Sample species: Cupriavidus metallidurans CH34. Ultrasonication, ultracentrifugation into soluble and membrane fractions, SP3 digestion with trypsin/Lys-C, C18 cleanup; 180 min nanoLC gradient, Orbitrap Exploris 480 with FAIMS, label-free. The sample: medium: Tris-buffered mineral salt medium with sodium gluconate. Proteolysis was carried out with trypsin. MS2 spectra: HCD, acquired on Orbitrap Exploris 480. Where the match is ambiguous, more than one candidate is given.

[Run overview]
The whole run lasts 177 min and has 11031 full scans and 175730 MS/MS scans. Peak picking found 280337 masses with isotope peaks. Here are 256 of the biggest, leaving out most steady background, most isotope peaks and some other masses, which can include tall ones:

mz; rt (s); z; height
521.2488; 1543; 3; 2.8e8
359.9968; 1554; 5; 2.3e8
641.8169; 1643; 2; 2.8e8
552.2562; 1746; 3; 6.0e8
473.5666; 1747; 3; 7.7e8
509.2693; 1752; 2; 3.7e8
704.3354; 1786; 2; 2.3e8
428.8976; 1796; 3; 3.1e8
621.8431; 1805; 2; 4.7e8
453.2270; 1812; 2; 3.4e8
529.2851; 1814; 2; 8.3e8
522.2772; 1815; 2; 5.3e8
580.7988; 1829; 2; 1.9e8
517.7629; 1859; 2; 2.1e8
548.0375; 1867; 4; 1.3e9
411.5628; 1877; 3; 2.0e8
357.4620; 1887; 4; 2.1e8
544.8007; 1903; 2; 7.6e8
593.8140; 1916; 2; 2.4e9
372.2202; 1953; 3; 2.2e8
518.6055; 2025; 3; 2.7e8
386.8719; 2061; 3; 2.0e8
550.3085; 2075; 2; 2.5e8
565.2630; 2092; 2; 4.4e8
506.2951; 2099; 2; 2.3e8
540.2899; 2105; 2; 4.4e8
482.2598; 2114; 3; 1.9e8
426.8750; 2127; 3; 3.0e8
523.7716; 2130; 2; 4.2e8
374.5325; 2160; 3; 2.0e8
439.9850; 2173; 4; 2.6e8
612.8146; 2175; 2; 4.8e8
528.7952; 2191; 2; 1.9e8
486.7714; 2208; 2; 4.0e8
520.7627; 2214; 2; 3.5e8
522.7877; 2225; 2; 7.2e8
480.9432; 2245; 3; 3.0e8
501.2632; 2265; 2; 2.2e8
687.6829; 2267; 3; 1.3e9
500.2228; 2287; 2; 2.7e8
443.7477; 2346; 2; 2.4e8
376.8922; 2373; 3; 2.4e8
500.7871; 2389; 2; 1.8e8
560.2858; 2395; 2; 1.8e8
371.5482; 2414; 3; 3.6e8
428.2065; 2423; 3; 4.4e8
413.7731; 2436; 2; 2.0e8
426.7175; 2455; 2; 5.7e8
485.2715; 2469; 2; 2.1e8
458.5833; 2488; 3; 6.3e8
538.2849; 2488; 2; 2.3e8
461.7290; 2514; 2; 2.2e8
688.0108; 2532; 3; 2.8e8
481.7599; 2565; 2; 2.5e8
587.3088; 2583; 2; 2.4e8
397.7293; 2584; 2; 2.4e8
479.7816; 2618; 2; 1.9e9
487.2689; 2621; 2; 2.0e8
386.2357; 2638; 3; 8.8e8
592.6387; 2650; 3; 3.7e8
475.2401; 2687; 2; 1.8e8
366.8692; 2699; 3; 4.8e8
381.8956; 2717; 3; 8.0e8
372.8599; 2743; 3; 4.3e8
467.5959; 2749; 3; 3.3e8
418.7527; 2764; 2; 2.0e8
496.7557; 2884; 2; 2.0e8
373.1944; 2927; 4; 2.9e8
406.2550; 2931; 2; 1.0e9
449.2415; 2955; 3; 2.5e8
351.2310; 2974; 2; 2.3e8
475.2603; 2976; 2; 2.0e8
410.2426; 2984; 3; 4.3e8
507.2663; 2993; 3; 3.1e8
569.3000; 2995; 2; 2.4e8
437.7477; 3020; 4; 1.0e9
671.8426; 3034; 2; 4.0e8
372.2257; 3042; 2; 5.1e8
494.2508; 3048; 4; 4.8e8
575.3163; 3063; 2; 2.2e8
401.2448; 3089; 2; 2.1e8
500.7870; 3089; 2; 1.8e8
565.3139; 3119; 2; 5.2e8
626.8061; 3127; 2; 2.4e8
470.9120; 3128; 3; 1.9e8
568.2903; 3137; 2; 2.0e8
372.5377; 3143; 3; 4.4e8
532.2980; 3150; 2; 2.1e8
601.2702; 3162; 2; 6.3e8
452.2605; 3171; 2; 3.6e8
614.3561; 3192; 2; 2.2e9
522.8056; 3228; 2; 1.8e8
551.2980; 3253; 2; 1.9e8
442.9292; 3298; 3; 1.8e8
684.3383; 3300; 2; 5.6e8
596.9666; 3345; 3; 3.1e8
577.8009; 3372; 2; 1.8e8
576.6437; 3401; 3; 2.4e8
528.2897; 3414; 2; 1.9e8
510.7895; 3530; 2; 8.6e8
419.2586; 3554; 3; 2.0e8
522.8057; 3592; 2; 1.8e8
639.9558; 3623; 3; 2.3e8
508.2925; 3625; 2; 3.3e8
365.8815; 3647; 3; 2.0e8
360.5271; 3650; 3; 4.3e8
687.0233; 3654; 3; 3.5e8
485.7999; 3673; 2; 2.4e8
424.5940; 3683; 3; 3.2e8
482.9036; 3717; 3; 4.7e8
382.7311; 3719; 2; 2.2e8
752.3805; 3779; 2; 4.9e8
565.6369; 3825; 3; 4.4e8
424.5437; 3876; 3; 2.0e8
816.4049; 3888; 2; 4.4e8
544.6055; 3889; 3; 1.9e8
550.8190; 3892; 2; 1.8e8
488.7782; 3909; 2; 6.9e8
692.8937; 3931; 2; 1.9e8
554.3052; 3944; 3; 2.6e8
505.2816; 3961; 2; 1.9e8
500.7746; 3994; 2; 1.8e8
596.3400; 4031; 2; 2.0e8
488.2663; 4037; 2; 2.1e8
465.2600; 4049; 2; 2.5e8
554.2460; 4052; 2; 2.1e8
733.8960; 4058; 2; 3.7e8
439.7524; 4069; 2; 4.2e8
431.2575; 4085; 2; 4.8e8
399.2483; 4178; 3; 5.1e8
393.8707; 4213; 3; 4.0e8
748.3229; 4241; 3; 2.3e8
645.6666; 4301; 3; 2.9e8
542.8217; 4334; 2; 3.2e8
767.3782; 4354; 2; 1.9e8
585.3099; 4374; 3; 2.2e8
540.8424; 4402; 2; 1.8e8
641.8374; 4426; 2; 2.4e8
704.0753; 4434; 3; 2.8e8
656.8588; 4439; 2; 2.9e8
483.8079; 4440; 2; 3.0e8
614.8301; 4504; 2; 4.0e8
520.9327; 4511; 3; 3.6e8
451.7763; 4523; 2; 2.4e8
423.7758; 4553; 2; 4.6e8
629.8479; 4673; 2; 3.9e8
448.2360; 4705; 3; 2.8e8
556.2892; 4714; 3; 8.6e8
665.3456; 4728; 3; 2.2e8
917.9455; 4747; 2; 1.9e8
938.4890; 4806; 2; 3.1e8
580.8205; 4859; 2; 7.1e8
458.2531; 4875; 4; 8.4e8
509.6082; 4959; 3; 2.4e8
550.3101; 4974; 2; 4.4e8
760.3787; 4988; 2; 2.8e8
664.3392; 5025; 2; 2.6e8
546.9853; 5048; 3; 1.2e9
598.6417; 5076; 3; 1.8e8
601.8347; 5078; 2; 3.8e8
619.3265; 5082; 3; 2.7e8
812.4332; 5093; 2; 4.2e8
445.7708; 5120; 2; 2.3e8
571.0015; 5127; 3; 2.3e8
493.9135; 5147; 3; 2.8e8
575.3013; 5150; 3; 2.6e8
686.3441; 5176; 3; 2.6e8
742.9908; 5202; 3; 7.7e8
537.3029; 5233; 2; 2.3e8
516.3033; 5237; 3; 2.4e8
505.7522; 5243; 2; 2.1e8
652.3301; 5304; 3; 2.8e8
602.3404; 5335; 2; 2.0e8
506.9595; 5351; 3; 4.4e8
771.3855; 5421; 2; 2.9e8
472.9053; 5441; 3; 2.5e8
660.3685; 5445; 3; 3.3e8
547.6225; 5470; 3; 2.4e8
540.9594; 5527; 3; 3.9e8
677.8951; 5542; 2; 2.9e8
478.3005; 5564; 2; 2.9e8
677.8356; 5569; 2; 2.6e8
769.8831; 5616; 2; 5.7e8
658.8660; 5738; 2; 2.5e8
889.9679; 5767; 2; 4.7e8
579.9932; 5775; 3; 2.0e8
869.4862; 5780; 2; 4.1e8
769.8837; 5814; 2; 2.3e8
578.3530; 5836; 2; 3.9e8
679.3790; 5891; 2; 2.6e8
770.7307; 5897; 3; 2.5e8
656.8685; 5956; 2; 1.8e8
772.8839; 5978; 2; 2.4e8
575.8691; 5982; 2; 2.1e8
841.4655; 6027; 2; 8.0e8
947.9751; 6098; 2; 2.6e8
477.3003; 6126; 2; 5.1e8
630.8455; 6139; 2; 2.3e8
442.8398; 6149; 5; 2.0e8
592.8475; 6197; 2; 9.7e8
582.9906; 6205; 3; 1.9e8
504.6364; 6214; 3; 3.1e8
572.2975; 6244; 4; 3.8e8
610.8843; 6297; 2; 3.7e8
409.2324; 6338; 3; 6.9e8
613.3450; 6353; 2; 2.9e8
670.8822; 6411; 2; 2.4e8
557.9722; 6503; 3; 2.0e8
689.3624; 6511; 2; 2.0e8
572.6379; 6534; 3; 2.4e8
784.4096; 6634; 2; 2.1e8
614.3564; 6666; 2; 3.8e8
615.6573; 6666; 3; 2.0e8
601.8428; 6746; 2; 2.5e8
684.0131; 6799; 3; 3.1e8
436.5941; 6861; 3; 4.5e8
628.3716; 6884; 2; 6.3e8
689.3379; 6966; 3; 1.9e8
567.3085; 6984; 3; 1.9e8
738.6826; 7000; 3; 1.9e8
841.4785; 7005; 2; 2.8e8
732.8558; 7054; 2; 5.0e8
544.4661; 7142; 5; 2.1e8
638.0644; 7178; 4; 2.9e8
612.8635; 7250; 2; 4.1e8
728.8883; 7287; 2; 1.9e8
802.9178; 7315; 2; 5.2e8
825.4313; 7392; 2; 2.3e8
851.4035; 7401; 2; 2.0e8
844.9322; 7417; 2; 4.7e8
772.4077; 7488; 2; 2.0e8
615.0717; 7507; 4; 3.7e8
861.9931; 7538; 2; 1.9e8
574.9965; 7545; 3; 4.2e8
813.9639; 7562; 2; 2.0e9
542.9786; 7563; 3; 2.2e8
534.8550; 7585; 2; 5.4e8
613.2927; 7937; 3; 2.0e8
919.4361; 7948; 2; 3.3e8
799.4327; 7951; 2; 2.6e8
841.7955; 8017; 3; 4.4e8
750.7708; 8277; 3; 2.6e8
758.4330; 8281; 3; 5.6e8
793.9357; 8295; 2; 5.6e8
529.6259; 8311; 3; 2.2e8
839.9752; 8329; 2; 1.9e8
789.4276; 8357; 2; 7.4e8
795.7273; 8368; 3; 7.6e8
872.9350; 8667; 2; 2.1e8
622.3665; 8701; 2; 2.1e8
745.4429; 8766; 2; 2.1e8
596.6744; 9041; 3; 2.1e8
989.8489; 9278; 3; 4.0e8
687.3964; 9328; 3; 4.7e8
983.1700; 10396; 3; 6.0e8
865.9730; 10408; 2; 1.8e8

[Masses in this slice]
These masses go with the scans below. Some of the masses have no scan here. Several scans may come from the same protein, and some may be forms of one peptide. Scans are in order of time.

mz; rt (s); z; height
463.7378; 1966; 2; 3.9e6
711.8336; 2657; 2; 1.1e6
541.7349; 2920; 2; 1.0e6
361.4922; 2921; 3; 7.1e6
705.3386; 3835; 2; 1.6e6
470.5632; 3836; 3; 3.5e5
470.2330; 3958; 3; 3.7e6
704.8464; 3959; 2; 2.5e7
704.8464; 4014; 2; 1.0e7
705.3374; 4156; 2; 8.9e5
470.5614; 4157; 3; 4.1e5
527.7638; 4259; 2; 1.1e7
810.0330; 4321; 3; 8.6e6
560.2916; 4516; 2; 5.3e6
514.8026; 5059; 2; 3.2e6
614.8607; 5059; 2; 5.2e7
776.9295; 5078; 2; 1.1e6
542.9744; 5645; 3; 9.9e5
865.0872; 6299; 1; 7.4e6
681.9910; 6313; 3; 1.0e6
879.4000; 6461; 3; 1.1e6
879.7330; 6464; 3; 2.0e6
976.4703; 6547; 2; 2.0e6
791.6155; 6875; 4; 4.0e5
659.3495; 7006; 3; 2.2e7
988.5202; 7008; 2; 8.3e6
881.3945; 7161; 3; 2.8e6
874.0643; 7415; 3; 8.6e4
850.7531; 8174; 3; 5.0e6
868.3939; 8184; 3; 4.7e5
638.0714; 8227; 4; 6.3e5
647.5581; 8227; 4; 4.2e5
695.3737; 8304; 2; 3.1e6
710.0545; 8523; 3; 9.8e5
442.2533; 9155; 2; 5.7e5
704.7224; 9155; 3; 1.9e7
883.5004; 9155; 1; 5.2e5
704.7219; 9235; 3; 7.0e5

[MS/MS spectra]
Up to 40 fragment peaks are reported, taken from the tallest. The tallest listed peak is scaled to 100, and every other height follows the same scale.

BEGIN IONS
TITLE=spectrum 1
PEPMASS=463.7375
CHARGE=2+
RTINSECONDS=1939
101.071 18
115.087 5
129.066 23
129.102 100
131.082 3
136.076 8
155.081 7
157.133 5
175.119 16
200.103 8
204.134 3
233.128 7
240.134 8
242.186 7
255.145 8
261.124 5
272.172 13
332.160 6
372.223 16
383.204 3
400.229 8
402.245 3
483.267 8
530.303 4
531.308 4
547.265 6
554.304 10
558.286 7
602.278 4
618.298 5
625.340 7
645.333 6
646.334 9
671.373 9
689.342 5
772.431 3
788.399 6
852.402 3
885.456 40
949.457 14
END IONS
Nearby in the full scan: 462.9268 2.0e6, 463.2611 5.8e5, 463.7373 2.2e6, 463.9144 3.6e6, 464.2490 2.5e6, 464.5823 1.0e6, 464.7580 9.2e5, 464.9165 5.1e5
Proposed peptide: [Gln->pyro-Glu]-QAVDQNIR
Confidence: probable, 90%
Assignments:
101.07 → imm(Q)
155.08 → a2
175.12 → y1
402.25 → y3
530.30 → y4
645.33 → y5
Further peaks fit a co-eluting peptide: AGALKPYAAM[Oxidation]QPR [z=3] - b2 129.07, b3 200.10, y2 272.17, y3 400.23, y4 547.27, y6 689.34, b8 772.43, y7 852.40, y8 949.46

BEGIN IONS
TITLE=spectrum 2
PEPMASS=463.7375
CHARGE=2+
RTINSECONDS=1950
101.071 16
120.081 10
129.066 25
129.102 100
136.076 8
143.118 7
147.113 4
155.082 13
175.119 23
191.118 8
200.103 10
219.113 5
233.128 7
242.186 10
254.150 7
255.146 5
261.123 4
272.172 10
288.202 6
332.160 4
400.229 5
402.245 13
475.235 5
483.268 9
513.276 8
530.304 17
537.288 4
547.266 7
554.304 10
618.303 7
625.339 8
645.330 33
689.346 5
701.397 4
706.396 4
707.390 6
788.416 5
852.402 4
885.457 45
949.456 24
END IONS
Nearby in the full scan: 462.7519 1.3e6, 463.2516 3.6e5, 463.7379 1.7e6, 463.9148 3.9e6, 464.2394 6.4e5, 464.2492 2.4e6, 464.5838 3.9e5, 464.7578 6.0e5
The same precursor as scan 1 and at about the same time. Recurring here: that scan's y1, y3, y4 and y5.
Proposed peptide: [Gln->pyro-Glu]-QAVDQNIR
Confidence: secure, 99%
Assignments:
101.07 → imm(Q)
155.08 → a2
175.12 → y1
254.15 → a3
288.20 → y2
402.25 → y3
513.28 → y4-17
530.30 → y4
645.33 → y5
Further peaks fit a co-eluting peptide: AGALKPYAAM[Oxidation]QPR [z=3] - b2 129.07, b3 200.10, y2 272.17, y3 400.23, y4 547.27, y5 618.30, b7 701.40, y7 852.40, y8 949.46

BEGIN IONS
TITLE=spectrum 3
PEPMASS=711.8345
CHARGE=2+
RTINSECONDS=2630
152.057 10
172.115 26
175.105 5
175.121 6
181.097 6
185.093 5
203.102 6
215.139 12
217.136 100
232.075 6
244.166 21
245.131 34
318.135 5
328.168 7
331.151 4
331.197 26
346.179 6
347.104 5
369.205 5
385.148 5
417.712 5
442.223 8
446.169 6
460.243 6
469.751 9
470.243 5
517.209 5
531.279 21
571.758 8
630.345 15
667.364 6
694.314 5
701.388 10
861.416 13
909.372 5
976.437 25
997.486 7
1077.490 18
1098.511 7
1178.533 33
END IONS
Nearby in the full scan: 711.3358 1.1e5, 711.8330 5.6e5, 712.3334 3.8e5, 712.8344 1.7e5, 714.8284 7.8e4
Proposed peptide: MLTTDC[Carbamidomethyl]AVAESPK
Confidence: secure, 99%
Assignments:
185.09 → int. SP
203.10 → int. TT
215.14 → int. LT
217.14 → a2
232.08 → int. C[Carbamidomethyl]A
244.17 → y2
245.13 → b2
328.17 → b3-18
331.20 → y3
346.18 → b3
347.10 → int. DC[Carbamidomethyl]A
442.22 → y4-18
446.17 → int. DC[Carbamidomethyl]AV
460.24 → y4
531.28 → y5
630.35 → y6
701.39 → y7
861.42 → y8
976.44 → y9
1077.49 → y10
1178.53 → y11

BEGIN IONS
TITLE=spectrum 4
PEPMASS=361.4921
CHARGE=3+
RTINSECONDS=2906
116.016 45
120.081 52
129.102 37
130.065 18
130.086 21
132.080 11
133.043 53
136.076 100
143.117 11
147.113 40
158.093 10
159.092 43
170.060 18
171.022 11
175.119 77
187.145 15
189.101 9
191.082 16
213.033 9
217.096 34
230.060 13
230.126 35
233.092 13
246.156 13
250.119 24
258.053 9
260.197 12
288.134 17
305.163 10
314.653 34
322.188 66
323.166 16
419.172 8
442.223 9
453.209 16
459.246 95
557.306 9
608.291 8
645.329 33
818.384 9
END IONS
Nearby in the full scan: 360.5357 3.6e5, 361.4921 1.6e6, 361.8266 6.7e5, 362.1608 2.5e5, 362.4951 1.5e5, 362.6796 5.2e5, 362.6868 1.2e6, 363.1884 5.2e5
Proposed peptide: C[Carbamidomethyl]NYWHFR
Confidence: secure, 99%
Assignments:
120.08 → imm(F)
133.04 → a1
136.08 → imm(Y)
158.09 → y1-17
159.09 → imm(W)
175.12 → y1
230.13 → y3^2
258.05 → b2-17
305.16 → y2-17
314.65 → y4-17^2
322.19 → y2
323.17 → y4^2
442.22 → y3-17
453.21 → y6-17^2
459.25 → y3
645.33 → y4

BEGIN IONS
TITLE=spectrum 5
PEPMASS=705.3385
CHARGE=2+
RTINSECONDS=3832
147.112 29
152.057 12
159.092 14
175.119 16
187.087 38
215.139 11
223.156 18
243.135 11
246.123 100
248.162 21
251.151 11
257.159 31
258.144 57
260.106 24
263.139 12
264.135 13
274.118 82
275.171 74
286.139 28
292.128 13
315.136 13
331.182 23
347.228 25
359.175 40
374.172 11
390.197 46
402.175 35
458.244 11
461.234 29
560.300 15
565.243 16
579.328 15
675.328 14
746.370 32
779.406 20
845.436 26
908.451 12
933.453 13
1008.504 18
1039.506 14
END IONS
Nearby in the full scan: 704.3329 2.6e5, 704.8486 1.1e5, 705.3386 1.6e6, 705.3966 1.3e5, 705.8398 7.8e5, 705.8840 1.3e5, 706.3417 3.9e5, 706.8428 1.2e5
Proposed peptide: SWQYVADVAN[Deamidated]QK
Confidence: secure, 99%
Assignments:
147.11 → y1
159.09 → imm(W)
246.12 → a2
257.16 → y2-18
258.14 → y2-17
263.14 → int. YV
264.14 → int. QY-28
274.12 → b2
275.17 → y2
286.14 → int. VAD
292.13 → int. QY
390.20 → y3
402.18 → b3
461.23 → y4
560.30 → y5
565.24 → b4
675.33 → y6
746.37 → y7
845.44 → y8
1008.50 → y9

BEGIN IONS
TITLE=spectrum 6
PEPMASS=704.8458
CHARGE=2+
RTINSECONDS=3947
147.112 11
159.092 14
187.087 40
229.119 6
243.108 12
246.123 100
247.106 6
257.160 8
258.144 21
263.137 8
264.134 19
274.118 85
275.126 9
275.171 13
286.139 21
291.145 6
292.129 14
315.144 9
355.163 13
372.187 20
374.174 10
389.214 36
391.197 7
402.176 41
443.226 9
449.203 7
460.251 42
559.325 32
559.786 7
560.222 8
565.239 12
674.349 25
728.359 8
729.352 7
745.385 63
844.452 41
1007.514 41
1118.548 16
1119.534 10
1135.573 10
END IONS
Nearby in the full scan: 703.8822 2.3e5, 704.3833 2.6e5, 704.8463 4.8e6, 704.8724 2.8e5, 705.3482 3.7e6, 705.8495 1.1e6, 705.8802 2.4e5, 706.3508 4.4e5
Compared with scan 5, the neutral mass is about 0.99 Da lighter. Shared peaks include that scan's b2, b3, b4, y1 and y2. Moved by the same mass: scan 5's y3 to 389.21, y4 to 460.25, y5 to 559.33, y6 to 674.35, y7 to 745.39.
Proposed peptide: SWQYVADVANQK
Confidence: secure, 99%
Assignments:
147.11 → y1
159.09 → imm(W)
243.11 → int. NQ
246.12 → a2
257.16 → y2-18
258.14 → y2-17
263.14 → int. YV
264.13 → int. QY-28
274.12 → b2
275.17 → y2
286.14 → int. VAD
292.13 → int. QY
315.14 → int. WQ
372.19 → y3-17
389.21 → y3
391.20 → int. QYV
402.18 → b3
443.23 → y4-17
449.20 → int. YVAD
460.25 → y4
559.33 → y5
565.24 → b4
674.35 → y6
728.36 → y7-17
745.39 → y7
844.45 → y8
1007.51 → y9
1118.55 → y10-17
1135.57 → y10

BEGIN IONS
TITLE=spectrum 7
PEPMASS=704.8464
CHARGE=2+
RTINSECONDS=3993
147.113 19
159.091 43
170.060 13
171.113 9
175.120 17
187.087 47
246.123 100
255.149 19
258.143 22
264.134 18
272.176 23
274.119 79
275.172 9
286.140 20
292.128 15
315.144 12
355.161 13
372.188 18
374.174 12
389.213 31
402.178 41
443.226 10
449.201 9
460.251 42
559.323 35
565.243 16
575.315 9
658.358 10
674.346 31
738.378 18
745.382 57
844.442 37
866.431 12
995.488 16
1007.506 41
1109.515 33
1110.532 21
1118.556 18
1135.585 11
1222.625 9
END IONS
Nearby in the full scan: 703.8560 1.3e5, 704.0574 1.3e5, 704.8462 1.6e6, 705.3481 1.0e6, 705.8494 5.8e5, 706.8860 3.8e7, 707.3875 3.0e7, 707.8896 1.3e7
The same precursor as scan 6. The peaks in common include that scan's y3, y4, y5, y6, y7, y8, y9 and y10.
Proposed peptide: SWQYVADVANQK
Confidence: secure, 99%
Assignments:
147.11 → y1
159.09 → imm(W)
171.11 → int. VA
246.12 → a2
258.14 → y2-17
264.13 → int. QY-28
274.12 → b2
275.17 → y2
286.14 → int. VAD
292.13 → int. QY
315.14 → int. WQ
372.19 → y3-17
389.21 → y3
402.18 → b3
443.23 → y4-17
449.20 → int. YVAD
460.25 → y4
559.32 → y5
565.24 → b4
674.35 → y6
745.38 → y7
844.44 → y8
1007.51 → y9
1118.56 → y10-17
1135.59 → y10

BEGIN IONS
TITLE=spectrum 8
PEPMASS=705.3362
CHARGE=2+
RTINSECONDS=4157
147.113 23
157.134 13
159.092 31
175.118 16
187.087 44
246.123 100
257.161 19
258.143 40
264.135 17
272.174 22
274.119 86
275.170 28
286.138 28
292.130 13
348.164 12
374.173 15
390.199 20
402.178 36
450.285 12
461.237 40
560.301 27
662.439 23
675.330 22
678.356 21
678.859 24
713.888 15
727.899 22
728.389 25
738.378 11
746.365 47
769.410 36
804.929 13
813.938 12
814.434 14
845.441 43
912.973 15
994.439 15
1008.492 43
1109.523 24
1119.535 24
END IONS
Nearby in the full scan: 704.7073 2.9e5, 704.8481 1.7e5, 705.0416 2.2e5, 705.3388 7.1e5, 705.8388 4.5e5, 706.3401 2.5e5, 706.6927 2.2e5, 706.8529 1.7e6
The same precursor as scan 5, but 5 min later. Shared peaks include scan 5's y2, y3, y4, y5, y6, y7, y8 and y9.
Proposed peptide: SWQYVADVAN[Deamidated]QK
Confidence: secure, 99%
Assignments:
147.11 → y1
159.09 → imm(W)
246.12 → a2
257.16 → y2-18
258.14 → y2-17
264.14 → int. QY-28
274.12 → b2
275.17 → y2
286.14 → int. VAD
292.13 → int. QY
390.20 → y3
402.18 → b3
461.24 → y4
560.30 → y5
675.33 → y6
746.37 → y7
845.44 → y8
1008.49 → y9
1119.54 → y10-17

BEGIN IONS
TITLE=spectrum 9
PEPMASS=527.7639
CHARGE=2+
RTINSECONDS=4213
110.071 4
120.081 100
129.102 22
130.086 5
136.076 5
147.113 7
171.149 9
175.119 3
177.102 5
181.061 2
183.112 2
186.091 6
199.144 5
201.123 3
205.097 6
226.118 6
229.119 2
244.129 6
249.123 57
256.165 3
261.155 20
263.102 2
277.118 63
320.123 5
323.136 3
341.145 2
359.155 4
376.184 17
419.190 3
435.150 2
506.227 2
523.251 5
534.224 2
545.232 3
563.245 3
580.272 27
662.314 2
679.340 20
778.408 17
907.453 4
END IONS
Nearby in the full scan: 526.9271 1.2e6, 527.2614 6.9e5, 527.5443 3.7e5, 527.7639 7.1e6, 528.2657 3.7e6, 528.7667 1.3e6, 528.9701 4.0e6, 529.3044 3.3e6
Proposed peptide: FEVVGFDNK
Confidence: secure, 99%
Assignments:
120.08 → imm(F)
129.10 → y1-18
130.09 → y1-17
147.11 → y1
171.15 → int. VV-28
177.10 → int. GF-28
199.14 → int. VV
201.12 → int. EV-28
205.10 → int. GF
229.12 → int. EV
244.13 → y2-17
249.12 → a2
256.17 → int. VVG
261.16 → y2
263.10 → int. FD
277.12 → b2
320.12 → int. GFD
359.16 → y3-17
376.18 → b3
419.19 → int. VGFD
506.23 → y4-17
523.25 → y4
563.25 → y5-17
580.27 → y5
662.31 → y6-17
679.34 → b6
778.41 → y7
907.45 → y8

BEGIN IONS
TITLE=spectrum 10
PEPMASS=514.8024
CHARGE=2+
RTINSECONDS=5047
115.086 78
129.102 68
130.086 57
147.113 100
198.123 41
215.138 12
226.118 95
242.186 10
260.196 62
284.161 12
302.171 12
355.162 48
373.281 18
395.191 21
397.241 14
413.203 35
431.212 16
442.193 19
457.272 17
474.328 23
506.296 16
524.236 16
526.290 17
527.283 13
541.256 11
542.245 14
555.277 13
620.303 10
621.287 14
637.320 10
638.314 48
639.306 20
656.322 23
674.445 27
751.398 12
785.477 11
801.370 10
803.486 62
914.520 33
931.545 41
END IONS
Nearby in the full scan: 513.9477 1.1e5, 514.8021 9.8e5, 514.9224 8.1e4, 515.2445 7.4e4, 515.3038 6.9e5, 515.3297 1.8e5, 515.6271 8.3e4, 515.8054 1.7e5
Proposed peptide: PQESLTILK
Confidence: secure, 99%
Assignments:
129.10 → y1-18
130.09 → y1-17
147.11 → y1
198.12 → a2
215.14 → int. LT
226.12 → b2
242.19 → y2-18
260.20 → y2
284.16 → int. SLT-18
302.17 → int. SLT
355.16 → b3
373.28 → y3
431.21 → int. ESLT
442.19 → b4
457.27 → y8-18^2
474.33 → y4
527.28 → a5
555.28 → b5
638.31 → b6-18
656.32 → b6
674.45 → y6
751.40 → b7-18
785.48 → y7-18
803.49 → y7
914.52 → y8-17
931.55 → y8

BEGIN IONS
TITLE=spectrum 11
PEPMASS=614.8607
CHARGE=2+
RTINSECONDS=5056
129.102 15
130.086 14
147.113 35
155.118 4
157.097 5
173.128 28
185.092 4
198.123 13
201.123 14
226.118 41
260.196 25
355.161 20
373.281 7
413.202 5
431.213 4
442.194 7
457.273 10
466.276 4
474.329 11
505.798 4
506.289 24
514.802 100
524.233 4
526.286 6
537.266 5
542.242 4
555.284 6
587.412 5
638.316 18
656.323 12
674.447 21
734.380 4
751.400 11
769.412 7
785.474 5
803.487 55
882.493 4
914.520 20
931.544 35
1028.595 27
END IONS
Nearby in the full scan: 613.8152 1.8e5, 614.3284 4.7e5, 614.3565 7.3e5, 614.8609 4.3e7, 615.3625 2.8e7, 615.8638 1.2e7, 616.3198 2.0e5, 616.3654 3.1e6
Compared with scan 10, this peptide measures about 200.12 Da heavier. The two peak together, so the shorter may have broken off the longer in the ion source. The peaks in common include scan 10's y1, y2, y3, y4, y6, y7 and y8.
Proposed peptide: LSPQESLTILK
Confidence: secure, 99%
Assignments:
129.10 → y1-18
130.09 → y1-17
147.11 → y1
157.10 → int. SP-28
173.13 → a2
185.09 → int. SP
198.12 → int. PQ-28
201.12 → b2
226.12 → int. PQ
260.20 → y2
355.16 → int. PQE
373.28 → y3
431.21 → int. ESLT
442.19 → int. SPQE
457.27 → y8-18^2
466.28 → y8^2
474.33 → y4
505.80 → y9-18^2
506.29 → y9-17^2
514.80 → y9^2
537.27 → b5-18
587.41 → y5
656.32 → int. PQESLT
674.45 → y6
785.47 → y7-18
803.49 → y7
914.52 → y8-17
931.54 → y8
1028.60 → y9

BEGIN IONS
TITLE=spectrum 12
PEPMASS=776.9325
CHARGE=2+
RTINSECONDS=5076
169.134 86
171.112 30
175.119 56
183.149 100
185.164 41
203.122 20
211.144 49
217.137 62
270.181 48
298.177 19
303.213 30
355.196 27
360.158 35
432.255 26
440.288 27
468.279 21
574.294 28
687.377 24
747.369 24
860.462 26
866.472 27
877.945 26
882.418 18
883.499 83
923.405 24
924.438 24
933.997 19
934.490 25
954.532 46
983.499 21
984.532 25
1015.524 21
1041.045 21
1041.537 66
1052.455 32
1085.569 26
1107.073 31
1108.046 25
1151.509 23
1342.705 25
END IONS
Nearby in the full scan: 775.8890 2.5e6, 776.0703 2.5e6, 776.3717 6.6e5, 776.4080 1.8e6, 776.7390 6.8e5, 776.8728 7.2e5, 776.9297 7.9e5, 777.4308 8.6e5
Proposed peptide: PLSGLMAPVGQNQLK
Confidence: secure, 99%
Assignments:
183.15 → a2
211.14 → b2
270.18 → a3
298.18 → b3
355.20 → b4
440.29 → a5
468.28 → b5
687.38 → y6
866.47 → b9
883.50 → y8
954.53 → y9
1085.57 → y10
1342.71 → y13

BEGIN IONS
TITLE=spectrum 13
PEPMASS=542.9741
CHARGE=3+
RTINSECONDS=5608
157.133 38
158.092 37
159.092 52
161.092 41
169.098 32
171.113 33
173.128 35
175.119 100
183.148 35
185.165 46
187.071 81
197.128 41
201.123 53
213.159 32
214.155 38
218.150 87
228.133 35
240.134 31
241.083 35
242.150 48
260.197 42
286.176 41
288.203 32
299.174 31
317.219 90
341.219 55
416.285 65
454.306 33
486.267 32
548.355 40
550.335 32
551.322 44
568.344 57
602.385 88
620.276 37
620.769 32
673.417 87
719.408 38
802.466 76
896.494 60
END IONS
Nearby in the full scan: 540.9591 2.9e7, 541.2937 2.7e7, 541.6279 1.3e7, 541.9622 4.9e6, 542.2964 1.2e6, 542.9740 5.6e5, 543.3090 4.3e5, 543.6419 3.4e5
Proposed peptide: QIVLNAGEEASVVVAK
Confidence: secure, 99%
Assignments:
171.11 → int. VA
185.17 → int. IV-28
187.07 → int. GE
201.12 → y2-17
213.16 → int. IV
214.16 → a2
218.15 → y2
228.13 → int. LN
242.15 → b2
286.18 → int. SVV
299.17 → int. LNA
317.22 → y3
341.22 → b3
416.29 → y4
454.31 → b4
550.34 → b5-18
551.32 → b5-17
568.34 → b5
602.39 → y6
673.42 → y7
802.47 → y8

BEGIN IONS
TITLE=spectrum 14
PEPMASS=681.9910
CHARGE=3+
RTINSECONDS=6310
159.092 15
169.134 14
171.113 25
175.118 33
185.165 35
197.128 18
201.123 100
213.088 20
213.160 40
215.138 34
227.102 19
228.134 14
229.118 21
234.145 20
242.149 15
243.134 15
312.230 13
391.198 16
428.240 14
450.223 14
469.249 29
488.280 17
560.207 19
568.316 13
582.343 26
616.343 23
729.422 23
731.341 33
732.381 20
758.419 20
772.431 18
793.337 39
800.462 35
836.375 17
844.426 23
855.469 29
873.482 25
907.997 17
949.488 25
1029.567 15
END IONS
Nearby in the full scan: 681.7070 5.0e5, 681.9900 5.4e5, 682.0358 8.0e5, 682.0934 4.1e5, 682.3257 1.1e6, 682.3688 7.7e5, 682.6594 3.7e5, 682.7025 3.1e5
Proposed peptide: EIVYLNYAAVDPDMTN[Deamidated]SK
Confidence: uncertain, 50%
Assignments:
215.14 → a2
234.15 → y2
243.13 → b2
450.22 → y4
732.38 → b6
793.34 → y7

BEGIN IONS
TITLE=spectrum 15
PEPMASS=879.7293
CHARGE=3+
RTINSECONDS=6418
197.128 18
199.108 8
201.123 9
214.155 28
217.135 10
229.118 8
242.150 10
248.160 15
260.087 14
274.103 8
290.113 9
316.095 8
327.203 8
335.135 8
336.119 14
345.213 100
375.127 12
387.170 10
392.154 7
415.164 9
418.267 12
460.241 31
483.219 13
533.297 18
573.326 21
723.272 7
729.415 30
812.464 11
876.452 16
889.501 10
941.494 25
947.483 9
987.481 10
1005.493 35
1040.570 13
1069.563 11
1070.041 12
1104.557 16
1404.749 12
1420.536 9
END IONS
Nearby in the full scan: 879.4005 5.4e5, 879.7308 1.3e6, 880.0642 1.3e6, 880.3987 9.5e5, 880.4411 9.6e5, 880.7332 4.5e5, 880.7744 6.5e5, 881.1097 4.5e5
Proposed peptide: GNYGYN[Deamidated]AASGEYGDLVEM[Oxidation]GVLDPTK
Confidence: uncertain, 55%
Competing matches: GN[Deamidated]YGYNAASGEYGDLVEM[Oxidation]GVLDPTK - outside chance, 15%; GNYGYNAASGEYGDLVEM[Oxidation]GVLDPTK with an M+1 precursor - outside chance, 10%
Assignments (best match):
199.11 → int. PT
201.12 → int. DL-28
229.12 → int. DL
248.16 → y2
274.10 → int. SGE
327.20 → y3-18
335.14 → b3
336.12 → int. GYN[Deamidated]
345.21 → y3
375.13 → b4-17
392.15 → b4
460.24 → y4
573.33 → y5
723.27 → b7-18
729.42 → y7
876.45 → y8
941.49 → y9-64
987.48 → y9-18
1005.49 → y9
1040.57 → y10-64
1104.56 → y10
1420.54 → b14

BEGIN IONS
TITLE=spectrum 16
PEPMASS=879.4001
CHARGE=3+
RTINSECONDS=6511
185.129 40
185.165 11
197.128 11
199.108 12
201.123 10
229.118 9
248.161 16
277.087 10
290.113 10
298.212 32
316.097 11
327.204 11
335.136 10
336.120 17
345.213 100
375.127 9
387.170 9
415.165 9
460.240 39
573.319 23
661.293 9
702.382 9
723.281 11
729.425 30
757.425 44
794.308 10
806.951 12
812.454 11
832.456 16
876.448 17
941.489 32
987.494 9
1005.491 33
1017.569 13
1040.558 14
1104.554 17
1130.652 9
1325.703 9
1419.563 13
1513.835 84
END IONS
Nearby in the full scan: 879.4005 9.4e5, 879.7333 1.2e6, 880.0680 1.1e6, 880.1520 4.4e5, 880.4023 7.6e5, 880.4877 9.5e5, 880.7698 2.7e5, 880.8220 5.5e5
Proposed peptide: GNYGYNAASGEYGDLVEM[Oxidation]GVLDPTK
Confidence: probable, 90%
Assignments:
199.11 → int. PT
201.12 → int. DL-28
229.12 → int. DL
248.16 → y2
277.09 → int. EM[Oxidation]
327.20 → y3-18
335.14 → b3
336.12 → int. YGD
345.21 → y3
375.13 → b4-17
460.24 → y4
573.32 → y5
723.28 → b7-17
729.43 → y7
794.31 → b8-17
812.45 → y8-64
876.45 → y8
941.49 → y9-64
987.49 → y9-18
1005.49 → y9
1040.56 → y10-64
1104.55 → y10
1419.56 → b14

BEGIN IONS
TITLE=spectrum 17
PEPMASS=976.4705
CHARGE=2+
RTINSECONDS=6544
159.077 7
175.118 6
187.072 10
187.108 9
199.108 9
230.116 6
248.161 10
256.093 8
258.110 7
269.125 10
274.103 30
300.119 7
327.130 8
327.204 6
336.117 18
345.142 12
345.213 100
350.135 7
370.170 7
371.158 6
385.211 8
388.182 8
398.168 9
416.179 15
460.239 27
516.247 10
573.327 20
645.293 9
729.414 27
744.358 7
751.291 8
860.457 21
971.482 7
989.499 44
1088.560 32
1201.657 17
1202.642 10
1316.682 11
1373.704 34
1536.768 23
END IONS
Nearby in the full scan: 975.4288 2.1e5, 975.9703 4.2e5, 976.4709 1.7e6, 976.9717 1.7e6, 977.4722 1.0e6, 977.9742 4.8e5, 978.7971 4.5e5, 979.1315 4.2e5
Against scan 16, the neutral mass is about 684.25 Da lighter. The peaks in common include that scan's y2, y3, y4, y5 and y7.
Proposed peptide: AASGEYGDLVEMGVLDPTK
Confidence: secure, 99%
Assignments:
159.08 → int. AS
187.07 → int. GE
199.11 → int. PT
230.12 → b3
248.16 → y2
256.09 → int. SGE-18
269.13 → b4-18
274.10 → int. SGE
327.20 → y3-18
336.12 → int. YGD
345.14 → int. ASGE
345.21 → y3
350.14 → int. GEY
385.21 → int. GDLV
388.18 → a5
398.17 → b5-18
416.18 → b5
460.24 → y4
573.33 → y5
729.41 → y7
751.29 → b8
860.46 → y8
971.48 → y9-18
989.50 → y9
1088.56 → y10
1201.66 → y11
1316.68 → y12
1373.70 → y13
1536.77 → y14

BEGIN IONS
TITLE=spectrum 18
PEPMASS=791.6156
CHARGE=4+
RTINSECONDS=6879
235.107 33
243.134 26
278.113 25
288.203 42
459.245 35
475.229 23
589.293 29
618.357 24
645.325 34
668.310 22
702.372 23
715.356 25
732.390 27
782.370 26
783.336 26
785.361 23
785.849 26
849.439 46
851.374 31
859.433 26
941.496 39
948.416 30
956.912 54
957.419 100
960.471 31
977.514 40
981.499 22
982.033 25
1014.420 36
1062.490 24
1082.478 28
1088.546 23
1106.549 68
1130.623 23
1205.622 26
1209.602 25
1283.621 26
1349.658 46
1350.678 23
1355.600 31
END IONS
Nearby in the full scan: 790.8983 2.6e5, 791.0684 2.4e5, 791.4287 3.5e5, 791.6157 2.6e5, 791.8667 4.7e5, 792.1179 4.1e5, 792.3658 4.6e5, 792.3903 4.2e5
Proposed peptide: EIVYLNYAAVDPDMTNSK[Carbamidomethyl]C[Carbamidomethyl]NYWHFR
Confidence: outside chance, 35%
Assignments:
243.13 → b2
459.25 → y3
645.33 → y4
732.39 → b6
785.36 → y11^2
956.91 → y14^2
957.42 → y14^2 13C
1014.42 → y15^2

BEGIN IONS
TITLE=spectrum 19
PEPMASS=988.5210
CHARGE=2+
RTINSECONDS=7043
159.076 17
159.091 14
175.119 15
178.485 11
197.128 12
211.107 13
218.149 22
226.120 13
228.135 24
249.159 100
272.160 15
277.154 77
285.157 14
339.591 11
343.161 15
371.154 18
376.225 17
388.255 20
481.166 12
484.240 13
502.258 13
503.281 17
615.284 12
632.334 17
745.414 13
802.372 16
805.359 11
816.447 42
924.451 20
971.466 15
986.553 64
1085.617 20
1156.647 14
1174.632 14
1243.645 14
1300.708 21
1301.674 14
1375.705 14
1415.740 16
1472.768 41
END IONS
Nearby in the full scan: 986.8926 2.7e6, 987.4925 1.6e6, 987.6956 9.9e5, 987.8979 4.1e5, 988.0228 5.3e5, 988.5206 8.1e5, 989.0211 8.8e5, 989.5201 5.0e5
Proposed peptide: YIVQGN[Deamidated]GSAVGLALEDAVAK
Confidence: probable, 90%
Assignments:
159.08 → int. SA
218.15 → y2
228.14 → int. VQ
249.16 → a2
277.15 → b2
285.16 → int. VQG
376.23 → b3
388.26 → y4
503.28 → y5
632.33 → y6
745.41 → y7
802.37 → b8-18
816.45 → y8
986.55 → y10
1085.62 → y11
1156.65 → y12
1300.71 → y14
1415.74 → y15
1472.77 → y16

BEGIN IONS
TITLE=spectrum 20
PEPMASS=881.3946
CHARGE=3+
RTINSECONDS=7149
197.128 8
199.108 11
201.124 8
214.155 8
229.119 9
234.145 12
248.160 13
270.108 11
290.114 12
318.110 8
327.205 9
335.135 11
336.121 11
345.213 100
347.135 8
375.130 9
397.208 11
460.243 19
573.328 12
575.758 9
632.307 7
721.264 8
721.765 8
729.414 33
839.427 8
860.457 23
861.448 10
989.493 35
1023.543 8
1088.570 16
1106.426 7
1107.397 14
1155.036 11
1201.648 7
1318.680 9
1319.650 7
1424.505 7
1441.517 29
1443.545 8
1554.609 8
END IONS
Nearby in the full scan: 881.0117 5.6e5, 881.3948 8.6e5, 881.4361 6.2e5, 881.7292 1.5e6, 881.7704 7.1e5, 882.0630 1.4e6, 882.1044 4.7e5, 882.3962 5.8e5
Proposed peptide: GNYGYNAASGEYGDLVEMGVLDPTK with a sodium ion in place of a proton (+21.982 Da); the site is not settled
Confidence: uncertain, 40%
Assignments:
199.11 → int. PT
201.12 → int. VE-28
229.12 → int. VE
248.16 → y2
318.11 → b3-17
327.21 → y3-18
335.14 → b3
345.21 → y3
375.13 → b4-17
460.24 → y4
573.33 → y5
729.41 → y7
860.46 → y8
989.49 → y9
1088.57 → y10
1201.65 → y11
1424.51 → b14-17
1441.52 → b14
1554.61 → b15

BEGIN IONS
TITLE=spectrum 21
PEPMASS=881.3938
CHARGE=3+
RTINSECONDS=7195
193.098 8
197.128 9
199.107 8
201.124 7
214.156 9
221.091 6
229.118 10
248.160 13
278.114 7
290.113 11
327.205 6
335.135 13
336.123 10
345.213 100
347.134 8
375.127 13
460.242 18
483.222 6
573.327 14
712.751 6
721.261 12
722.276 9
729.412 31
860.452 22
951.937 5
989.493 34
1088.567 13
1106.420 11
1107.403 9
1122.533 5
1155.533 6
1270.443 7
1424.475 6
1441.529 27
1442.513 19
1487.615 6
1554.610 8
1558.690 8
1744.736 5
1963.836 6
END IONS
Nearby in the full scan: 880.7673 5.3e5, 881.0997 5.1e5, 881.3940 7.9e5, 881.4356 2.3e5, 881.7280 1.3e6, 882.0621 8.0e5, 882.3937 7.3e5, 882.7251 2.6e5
Compared with scan 16, this peptide measures about 5.98 Da heavier. Recurring here: that scan's b3, y2, y3, y4, y5 and y7.
Proposed peptide: GNYGYNAASGEYGDLVEMGVLDPTK with a sodium ion in place of a proton (+21.982 Da) (unlocalised)
Confidence: probable, 90%
Assignments:
193.10 → int. YG-28
199.11 → int. PT
201.12 → int. DL-28
221.09 → int. YG
229.12 → int. DL
248.16 → y2
278.11 → int. NY
327.21 → y3-18
335.14 → b3
345.21 → y3
375.13 → b4-17
460.24 → y4
573.33 → y5
729.41 → y7
860.45 → y8
951.94 → y18^2
989.49 → y9
1088.57 → y10
1106.42 → b11
1441.53 → b14
1554.61 → b15

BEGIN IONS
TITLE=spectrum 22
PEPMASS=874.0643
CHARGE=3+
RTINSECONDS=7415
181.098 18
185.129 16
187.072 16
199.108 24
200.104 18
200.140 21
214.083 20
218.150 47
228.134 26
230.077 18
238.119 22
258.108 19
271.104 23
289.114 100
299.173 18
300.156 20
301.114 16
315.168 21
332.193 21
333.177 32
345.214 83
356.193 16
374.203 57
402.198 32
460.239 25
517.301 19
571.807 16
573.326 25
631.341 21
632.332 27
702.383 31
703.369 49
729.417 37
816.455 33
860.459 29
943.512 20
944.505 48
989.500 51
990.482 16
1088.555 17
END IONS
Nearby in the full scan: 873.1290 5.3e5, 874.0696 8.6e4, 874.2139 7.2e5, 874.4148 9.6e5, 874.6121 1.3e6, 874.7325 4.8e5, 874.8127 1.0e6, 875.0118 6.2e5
Relative to scan 16, this peptide measures about 16.01 Da lighter. Shared peaks include that scan's y3, y4, y5 and y7. Moved by the same mass: that scan's y8 to 860.46, y9 to 989.50.
Proposed peptide: GNYGYNAASGEYGDLVEMGVLDPTK
Confidence: probable, 90%
Assignments:
345.21 → y3
460.24 → y4
573.33 → y5
729.42 → y7
860.46 → y8
989.50 → y9

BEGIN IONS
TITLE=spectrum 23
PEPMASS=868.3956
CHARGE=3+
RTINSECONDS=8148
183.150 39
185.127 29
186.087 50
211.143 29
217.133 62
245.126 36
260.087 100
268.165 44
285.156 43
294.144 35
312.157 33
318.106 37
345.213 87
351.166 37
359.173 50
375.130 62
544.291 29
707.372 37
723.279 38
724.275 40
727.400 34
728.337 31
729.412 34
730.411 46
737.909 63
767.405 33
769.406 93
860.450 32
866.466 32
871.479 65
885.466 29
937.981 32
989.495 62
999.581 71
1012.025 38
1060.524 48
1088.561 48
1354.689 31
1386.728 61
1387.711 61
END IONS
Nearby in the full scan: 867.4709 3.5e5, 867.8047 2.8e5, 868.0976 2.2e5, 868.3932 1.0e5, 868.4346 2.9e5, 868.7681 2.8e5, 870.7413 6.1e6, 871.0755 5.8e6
Proposed peptide: GN[Ammonia-loss]YGYNAASGEYGDLVEMGVLDPTK
Confidence: outside chance, 35%
Assignments:
318.11 → b3
345.21 → y3
375.13 → b4
723.28 → b7
729.41 → y7
860.45 → y8
989.50 → y9
1088.56 → y10

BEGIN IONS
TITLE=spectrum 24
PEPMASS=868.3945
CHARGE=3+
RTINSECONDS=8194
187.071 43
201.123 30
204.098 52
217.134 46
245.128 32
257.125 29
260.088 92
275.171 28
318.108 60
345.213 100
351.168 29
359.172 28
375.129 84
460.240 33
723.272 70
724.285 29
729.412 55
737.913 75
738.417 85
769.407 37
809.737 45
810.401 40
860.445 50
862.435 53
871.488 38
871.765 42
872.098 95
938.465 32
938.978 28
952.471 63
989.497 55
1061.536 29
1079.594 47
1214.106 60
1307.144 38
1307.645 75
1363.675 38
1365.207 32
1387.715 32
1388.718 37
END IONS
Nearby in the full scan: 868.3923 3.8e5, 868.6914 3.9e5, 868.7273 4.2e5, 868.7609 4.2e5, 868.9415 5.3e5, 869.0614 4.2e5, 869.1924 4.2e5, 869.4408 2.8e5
Proposed peptide: GN[Ammonia-loss]YGYNAASGEYGDLVEMGVLDPTK
Confidence: outside chance, 35%
Assignments:
257.13 → int. NAA
318.11 → b3
345.21 → y3
375.13 → b4
460.24 → y4
723.27 → b7
729.41 → y7
989.50 → y9

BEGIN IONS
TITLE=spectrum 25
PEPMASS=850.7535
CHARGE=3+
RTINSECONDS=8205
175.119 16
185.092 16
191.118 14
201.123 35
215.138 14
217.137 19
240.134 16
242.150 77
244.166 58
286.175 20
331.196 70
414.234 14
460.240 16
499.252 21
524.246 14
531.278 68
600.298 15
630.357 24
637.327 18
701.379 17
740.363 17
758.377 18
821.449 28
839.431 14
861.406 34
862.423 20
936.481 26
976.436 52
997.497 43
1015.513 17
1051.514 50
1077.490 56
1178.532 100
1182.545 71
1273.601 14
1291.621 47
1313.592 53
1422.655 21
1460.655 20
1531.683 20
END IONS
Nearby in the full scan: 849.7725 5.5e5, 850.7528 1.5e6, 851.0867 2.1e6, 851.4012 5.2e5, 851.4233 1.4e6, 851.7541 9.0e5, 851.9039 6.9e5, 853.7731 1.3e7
Against scan 3, the neutral mass is about 1127.58 Da heavier. Shared peaks include that scan's y3, y4, y5, y7, y8, y9, y10 and y11.
Proposed peptide: TALQN[Deamidated]AASVASLMLTTDC[Carbamidomethyl]AVAESPK
Confidence: probable, 95%
Assignments:
185.09 → int. SP
201.12 → int. SL
215.14 → int. LT
242.15 → int. LQ
244.17 → y2
286.18 → b3
331.20 → y3
414.23 → b4
460.24 → y4
531.28 → y5
600.30 → b6
701.38 → y7
740.36 → b8-18
758.38 → b8
839.43 → b9-18
861.41 → y8
976.44 → y9
997.50 → b11-18
1015.51 → b11
1077.49 → y10
1178.53 → y11
1273.60 → y12-18
1291.62 → y12
1422.66 → y13

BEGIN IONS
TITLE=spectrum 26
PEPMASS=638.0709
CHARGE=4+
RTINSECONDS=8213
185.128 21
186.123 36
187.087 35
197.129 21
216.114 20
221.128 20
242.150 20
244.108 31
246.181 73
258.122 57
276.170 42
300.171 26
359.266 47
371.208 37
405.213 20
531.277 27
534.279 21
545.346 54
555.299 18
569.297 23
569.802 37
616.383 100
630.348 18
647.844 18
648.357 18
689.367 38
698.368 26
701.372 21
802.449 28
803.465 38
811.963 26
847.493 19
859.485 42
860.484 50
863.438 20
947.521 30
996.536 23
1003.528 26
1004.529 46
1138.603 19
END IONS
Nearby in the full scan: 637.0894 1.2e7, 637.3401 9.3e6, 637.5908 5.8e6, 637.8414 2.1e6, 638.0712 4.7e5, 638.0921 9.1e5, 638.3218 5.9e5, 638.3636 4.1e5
Against scan 3, the neutral mass is about 1126.60 Da heavier. Shared peaks include scan 3's y5, y6 and y7.
Proposed peptide: TALQNAASVASLMLTTDC[Carbamidomethyl]AVAESPK
Confidence: uncertain, 60%
Assignments:
531.28 → y5
630.35 → y6
701.37 → y7

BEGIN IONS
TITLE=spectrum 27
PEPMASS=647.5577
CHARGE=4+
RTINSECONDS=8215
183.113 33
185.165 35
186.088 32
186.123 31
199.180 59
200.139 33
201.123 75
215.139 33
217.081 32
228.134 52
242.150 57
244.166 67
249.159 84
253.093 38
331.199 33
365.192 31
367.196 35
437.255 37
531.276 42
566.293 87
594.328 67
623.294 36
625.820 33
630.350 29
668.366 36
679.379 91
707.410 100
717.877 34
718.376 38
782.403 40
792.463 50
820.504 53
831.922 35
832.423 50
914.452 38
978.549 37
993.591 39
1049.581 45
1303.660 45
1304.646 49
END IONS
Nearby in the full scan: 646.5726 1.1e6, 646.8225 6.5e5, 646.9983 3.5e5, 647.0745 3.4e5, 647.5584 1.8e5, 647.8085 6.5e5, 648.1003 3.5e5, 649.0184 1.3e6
Proposed peptide: TALQNAASVASLMLTTDC[Carbamidomethyl]AVAESPK with a calcium ion in place of two protons (+37.947 Da) (unlocalised)
Confidence: uncertain, 40%
Assignments:
244.17 → y2
331.20 → y3
531.28 → y5
630.35 → y6

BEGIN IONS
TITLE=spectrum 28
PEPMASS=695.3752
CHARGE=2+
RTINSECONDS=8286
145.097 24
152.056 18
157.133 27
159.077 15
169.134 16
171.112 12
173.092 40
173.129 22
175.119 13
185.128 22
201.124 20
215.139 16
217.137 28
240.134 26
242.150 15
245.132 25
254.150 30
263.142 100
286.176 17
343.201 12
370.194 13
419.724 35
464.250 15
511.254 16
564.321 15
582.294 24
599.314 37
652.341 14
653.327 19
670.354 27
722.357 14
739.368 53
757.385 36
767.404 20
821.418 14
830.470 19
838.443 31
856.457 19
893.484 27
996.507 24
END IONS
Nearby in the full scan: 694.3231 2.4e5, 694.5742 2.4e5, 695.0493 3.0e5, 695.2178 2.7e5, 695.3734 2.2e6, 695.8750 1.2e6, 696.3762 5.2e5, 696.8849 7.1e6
Proposed peptide: TALQNAASVASLML
Confidence: secure, 99%
Assignments:
145.10 → a2
157.13 → int. AL-28
159.08 → int. AS
171.11 → int. VA
173.09 → b2
173.13 → int. SL-28
185.13 → int. AL
201.12 → int. SL
242.15 → int. LQ
245.13 → y2-18
263.14 → y2
286.18 → b3
511.25 → b5-17
582.29 → b6-17
599.31 → b6
652.34 → b7-18
653.33 → b7-17
670.35 → b7
739.37 → b8-18
757.39 → b8
838.44 → b9-18
856.46 → b9
996.51 → b11-18

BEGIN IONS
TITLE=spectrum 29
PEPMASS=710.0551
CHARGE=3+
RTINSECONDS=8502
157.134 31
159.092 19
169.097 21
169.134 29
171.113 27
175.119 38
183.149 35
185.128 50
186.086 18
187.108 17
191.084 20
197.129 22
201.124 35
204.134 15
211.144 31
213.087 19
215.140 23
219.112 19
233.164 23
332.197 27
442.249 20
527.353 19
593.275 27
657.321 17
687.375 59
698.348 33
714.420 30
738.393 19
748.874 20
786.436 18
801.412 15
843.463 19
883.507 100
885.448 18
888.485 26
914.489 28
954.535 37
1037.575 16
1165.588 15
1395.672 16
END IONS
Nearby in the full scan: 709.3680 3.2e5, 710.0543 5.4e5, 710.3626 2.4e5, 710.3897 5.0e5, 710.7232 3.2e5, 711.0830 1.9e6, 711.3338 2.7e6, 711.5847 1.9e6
Relative to scan 12, the neutral mass is about 575.29 Da heavier. The peaks in common include that scan's y6, y8 and y9.
Proposed peptide: IAFIDPLSGLM[Oxidation]APVGQNQLK
Confidence: probable, 90%
Assignments:
157.13 → a2
185.13 → b2
332.20 → b3
442.25 → y8^2
687.38 → y6
786.44 → y7
883.51 → y8
914.49 → b9
954.54 → y9
1037.58 → y10-64

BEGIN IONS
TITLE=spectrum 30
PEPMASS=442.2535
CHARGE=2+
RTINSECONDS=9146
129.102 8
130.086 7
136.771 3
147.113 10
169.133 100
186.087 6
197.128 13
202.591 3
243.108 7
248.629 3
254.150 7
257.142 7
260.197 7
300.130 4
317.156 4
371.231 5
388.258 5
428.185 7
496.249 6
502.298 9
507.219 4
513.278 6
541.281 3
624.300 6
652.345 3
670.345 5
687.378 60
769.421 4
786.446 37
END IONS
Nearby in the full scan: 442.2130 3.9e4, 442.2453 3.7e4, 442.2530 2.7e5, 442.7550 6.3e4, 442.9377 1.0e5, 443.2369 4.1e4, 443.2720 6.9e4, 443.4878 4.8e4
Proposed peptide: PVGQNQLK
Confidence: secure, 99%
Assignments:
129.10 → y1-18
130.09 → y1-17
147.11 → y1
169.13 → a2
186.09 → int. GQ
197.13 → b2
243.11 → int. QN
254.15 → b3
260.20 → y2
300.13 → int. GQN
371.23 → y3-17
388.26 → y3
496.25 → b5
502.30 → y4
670.35 → y6-17
687.38 → y6
769.42 → y7-17
786.45 → y7

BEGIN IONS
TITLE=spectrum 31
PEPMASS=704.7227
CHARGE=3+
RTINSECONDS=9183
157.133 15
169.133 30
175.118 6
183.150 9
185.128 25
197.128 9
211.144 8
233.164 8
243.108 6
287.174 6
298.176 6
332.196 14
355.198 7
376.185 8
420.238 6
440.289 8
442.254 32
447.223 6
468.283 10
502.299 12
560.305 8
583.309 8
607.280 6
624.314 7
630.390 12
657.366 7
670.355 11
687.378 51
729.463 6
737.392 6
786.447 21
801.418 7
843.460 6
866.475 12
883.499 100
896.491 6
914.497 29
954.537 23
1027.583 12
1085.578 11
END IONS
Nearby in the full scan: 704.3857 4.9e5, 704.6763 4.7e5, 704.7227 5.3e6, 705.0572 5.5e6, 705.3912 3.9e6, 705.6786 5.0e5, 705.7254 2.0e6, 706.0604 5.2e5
Compared with scan 29, this peptide measures about 16.00 Da lighter. Recurring here: scan 29's b2, b3, b9, y6, y7, y8, y8^2 and y9.
Proposed peptide: IAFIDPLSGLMAPVGQNQLK
Confidence: secure, 99%
Assignments:
157.13 → a2
169.13 → int. PV-28
183.15 → int. PL-28
185.13 → b2
197.13 → int. PV
211.14 → int. PL
243.11 → int. QN
298.18 → int. PLS
332.20 → b3
355.20 → int. PLSG
376.19 → int. FID
442.25 → y8^2
447.22 → int. AFID
468.28 → int. PLSGL
502.30 → y4
560.31 → b5
624.31 → int. PVGQNQ
657.37 → b6
670.36 → y6-17
687.38 → y6
786.45 → y7
866.48 → y8-17
883.50 → y8
896.49 → b9-18
914.50 → b9
954.54 → y9
1027.58 → b10
1085.58 → y10

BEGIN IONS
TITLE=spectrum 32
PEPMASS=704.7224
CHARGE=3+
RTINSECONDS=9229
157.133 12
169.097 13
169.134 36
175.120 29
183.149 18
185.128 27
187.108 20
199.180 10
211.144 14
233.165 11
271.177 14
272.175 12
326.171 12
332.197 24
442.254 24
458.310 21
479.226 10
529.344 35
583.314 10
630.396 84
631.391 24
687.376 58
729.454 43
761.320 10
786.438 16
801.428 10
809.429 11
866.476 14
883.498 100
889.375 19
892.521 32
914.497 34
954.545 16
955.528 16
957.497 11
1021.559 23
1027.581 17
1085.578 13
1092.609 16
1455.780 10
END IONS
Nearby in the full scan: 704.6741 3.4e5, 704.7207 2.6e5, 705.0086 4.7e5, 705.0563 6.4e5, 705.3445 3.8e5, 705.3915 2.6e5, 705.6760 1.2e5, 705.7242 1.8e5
The same precursor as scan 31. The peaks in common include that scan's b9, b10, y6, y7, y8, y8^2, y9 and y10.
Proposed peptide: IAFIDPLSGLMAPVGQNQLK
Confidence: probable, 90%
Assignments:
157.13 → a2
169.10 → int. AP
183.15 → int. PL-28
185.13 → b2
211.14 → int. PL
326.17 → int. IDP
332.20 → b3
442.25 → y8^2
687.38 → y6
786.44 → y7
866.48 → y8-17
883.50 → y8
914.50 → b9
954.55 → y9
1027.58 → b10
1085.58 → y10
1455.78 → y14
Further peaks fit a co-eluting peptide: LDDAGM[Oxidation]AAQMAEYVTAAVLR [z=3] - y1 175.12, y4 458.31, y5 529.34, y6 630.40, b9 889.38, y8 892.52, y10 1092.61

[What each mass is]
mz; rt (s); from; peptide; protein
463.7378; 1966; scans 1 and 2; [Gln->pyro-Glu]-QAVDQNIR; ABC-type transporter, periplasmic component: HAAT family (Q1LM85)
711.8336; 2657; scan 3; MLTTDC[Carbamidomethyl]AVAESPK; groEL
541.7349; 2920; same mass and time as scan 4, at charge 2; C[Carbamidomethyl]NYWHFR; ABC-type transporter, periplasmic component: HAAT family (Q1LM85)
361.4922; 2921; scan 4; C[Carbamidomethyl]NYWHFR; ABC-type transporter, periplasmic component: HAAT family (Q1LM85)
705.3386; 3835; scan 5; SWQYVADVAN[Deamidated]QK; ABC-type transporter, periplasmic component: HAAT family (Q1LM85)
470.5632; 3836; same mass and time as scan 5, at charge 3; SWQYVADVAN[Deamidated]QK; ABC-type transporter, periplasmic component: HAAT family (Q1LM85)
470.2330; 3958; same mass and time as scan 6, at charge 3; SWQYVADVANQK; ABC-type transporter, periplasmic component: HAAT family (Q1LM85)
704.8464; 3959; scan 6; SWQYVADVANQK; ABC-type transporter, periplasmic component: HAAT family (Q1LM85)
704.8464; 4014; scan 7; SWQYVADVANQK; ABC-type transporter, periplasmic component: HAAT family (Q1LM85)
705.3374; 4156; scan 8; SWQYVADVAN[Deamidated]QK; ABC-type transporter, periplasmic component: HAAT family (Q1LM85)
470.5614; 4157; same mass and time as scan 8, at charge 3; SWQYVADVAN[Deamidated]QK; ABC-type transporter, periplasmic component: HAAT family (Q1LM85)
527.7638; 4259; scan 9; FEVVGFDNK; ABC-type transporter, periplasmic component: HAAT family (Q1LM85)
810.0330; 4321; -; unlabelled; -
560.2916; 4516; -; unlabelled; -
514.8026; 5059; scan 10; PQESLTILK; ABC-type transporter, periplasmic component: HAAT family (Q1LM85)
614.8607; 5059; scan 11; LSPQESLTILK; ABC-type transporter, periplasmic component: HAAT family (Q1LM85)
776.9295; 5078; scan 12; PLSGLMAPVGQNQLK; ABC-type transporter, periplasmic component: HAAT family (Q1LM85)
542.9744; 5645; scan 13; QIVLNAGEEASVVVAK; groEL
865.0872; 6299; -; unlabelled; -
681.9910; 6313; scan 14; EIVYLNYAAVDPDMTN[Deamidated]SK (only a guess); ABC-type transporter, periplasmic component: HAAT family (Q1LM85), if the peptide is right
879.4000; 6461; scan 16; GNYGYNAASGEYGDLVEM[Oxidation]GVLDPTK; groEL
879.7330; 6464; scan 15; GNYGYN[Deamidated]AASGEYGDLVEM[Oxidation]GVLDPTK (uncertain); groEL, if the peptide is right
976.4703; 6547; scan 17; AASGEYGDLVEMGVLDPTK; groEL
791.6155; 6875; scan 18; EIVYLNYAAVDPDMTNSK[Carbamidomethyl]C[Carbamidomethyl]NYWHFR (only a guess); ABC-type transporter, periplasmic component: HAAT family (Q1LM85), if the peptide is right
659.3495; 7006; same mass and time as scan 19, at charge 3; YIVQGN[Deamidated]GSAVGLALEDAVAK; ABC-type transporter, periplasmic component: HAAT family (Q1LM85)
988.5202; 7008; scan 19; YIVQGN[Deamidated]GSAVGLALEDAVAK; ABC-type transporter, periplasmic component: HAAT family (Q1LM85)
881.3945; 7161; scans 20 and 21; GNYGYNAASGEYGDLVEMGVLDPTK, carrying a sodium ion in place of a proton (+21.982 Da) at an undetermined site; groEL
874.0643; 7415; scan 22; GNYGYNAASGEYGDLVEMGVLDPTK; groEL
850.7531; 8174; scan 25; TALQN[Deamidated]AASVASLMLTTDC[Carbamidomethyl]AVAESPK; groEL
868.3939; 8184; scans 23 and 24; GN[Ammonia-loss]YGYNAASGEYGDLVEMGVLDPTK (only a guess); groEL, if the peptide is right
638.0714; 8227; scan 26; TALQNAASVASLMLTTDC[Carbamidomethyl]AVAESPK (uncertain); groEL, if the peptide is right
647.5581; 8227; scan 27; TALQNAASVASLMLTTDC[Carbamidomethyl]AVAESPK, carrying a calcium ion in place of two protons (+37.947 Da) at an undetermined site (only a guess); groEL, if the peptide is right
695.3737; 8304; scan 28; TALQNAASVASLML; groEL
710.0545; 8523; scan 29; IAFIDPLSGLM[Oxidation]APVGQNQLK; ABC-type transporter, periplasmic component: HAAT family (Q1LM85)
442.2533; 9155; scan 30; PVGQNQLK; ABC-type transporter, periplasmic component: HAAT family (Q1LM85)
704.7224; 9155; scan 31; IAFIDPLSGLMAPVGQNQLK; ABC-type transporter, periplasmic component: HAAT family (Q1LM85)
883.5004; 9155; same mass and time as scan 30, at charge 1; PVGQNQLK; ABC-type transporter, periplasmic component: HAAT family (Q1LM85)
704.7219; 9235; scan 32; IAFIDPLSGLMAPVGQNQLK; ABC-type transporter, periplasmic component: HAAT family (Q1LM85)

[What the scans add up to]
- Scans 1, 2, 4, 5, 6, 7, 8, 9, 10, 11, 12, 19, 29, 30, 31 and 32: 10 peptides of ABC-type transporter, periplasmic component: HAAT family (Rmet_1862, Q1LM85). These scans cover residues 33-64, 72-119 and 146-152 of its 416 residues. Scans 14 and 18 may belong here too.
- Scans 3, 13, 16, 17, 21, 22, 25 and 28: 6 peptides of Chaperonin GroEL (groEL, Q1LQS4). These scans cover residues 453-468, 474-498 and 502-526 of its 547 residues. Scans 15, 20, 23, 24, 26 and 27 may belong here too.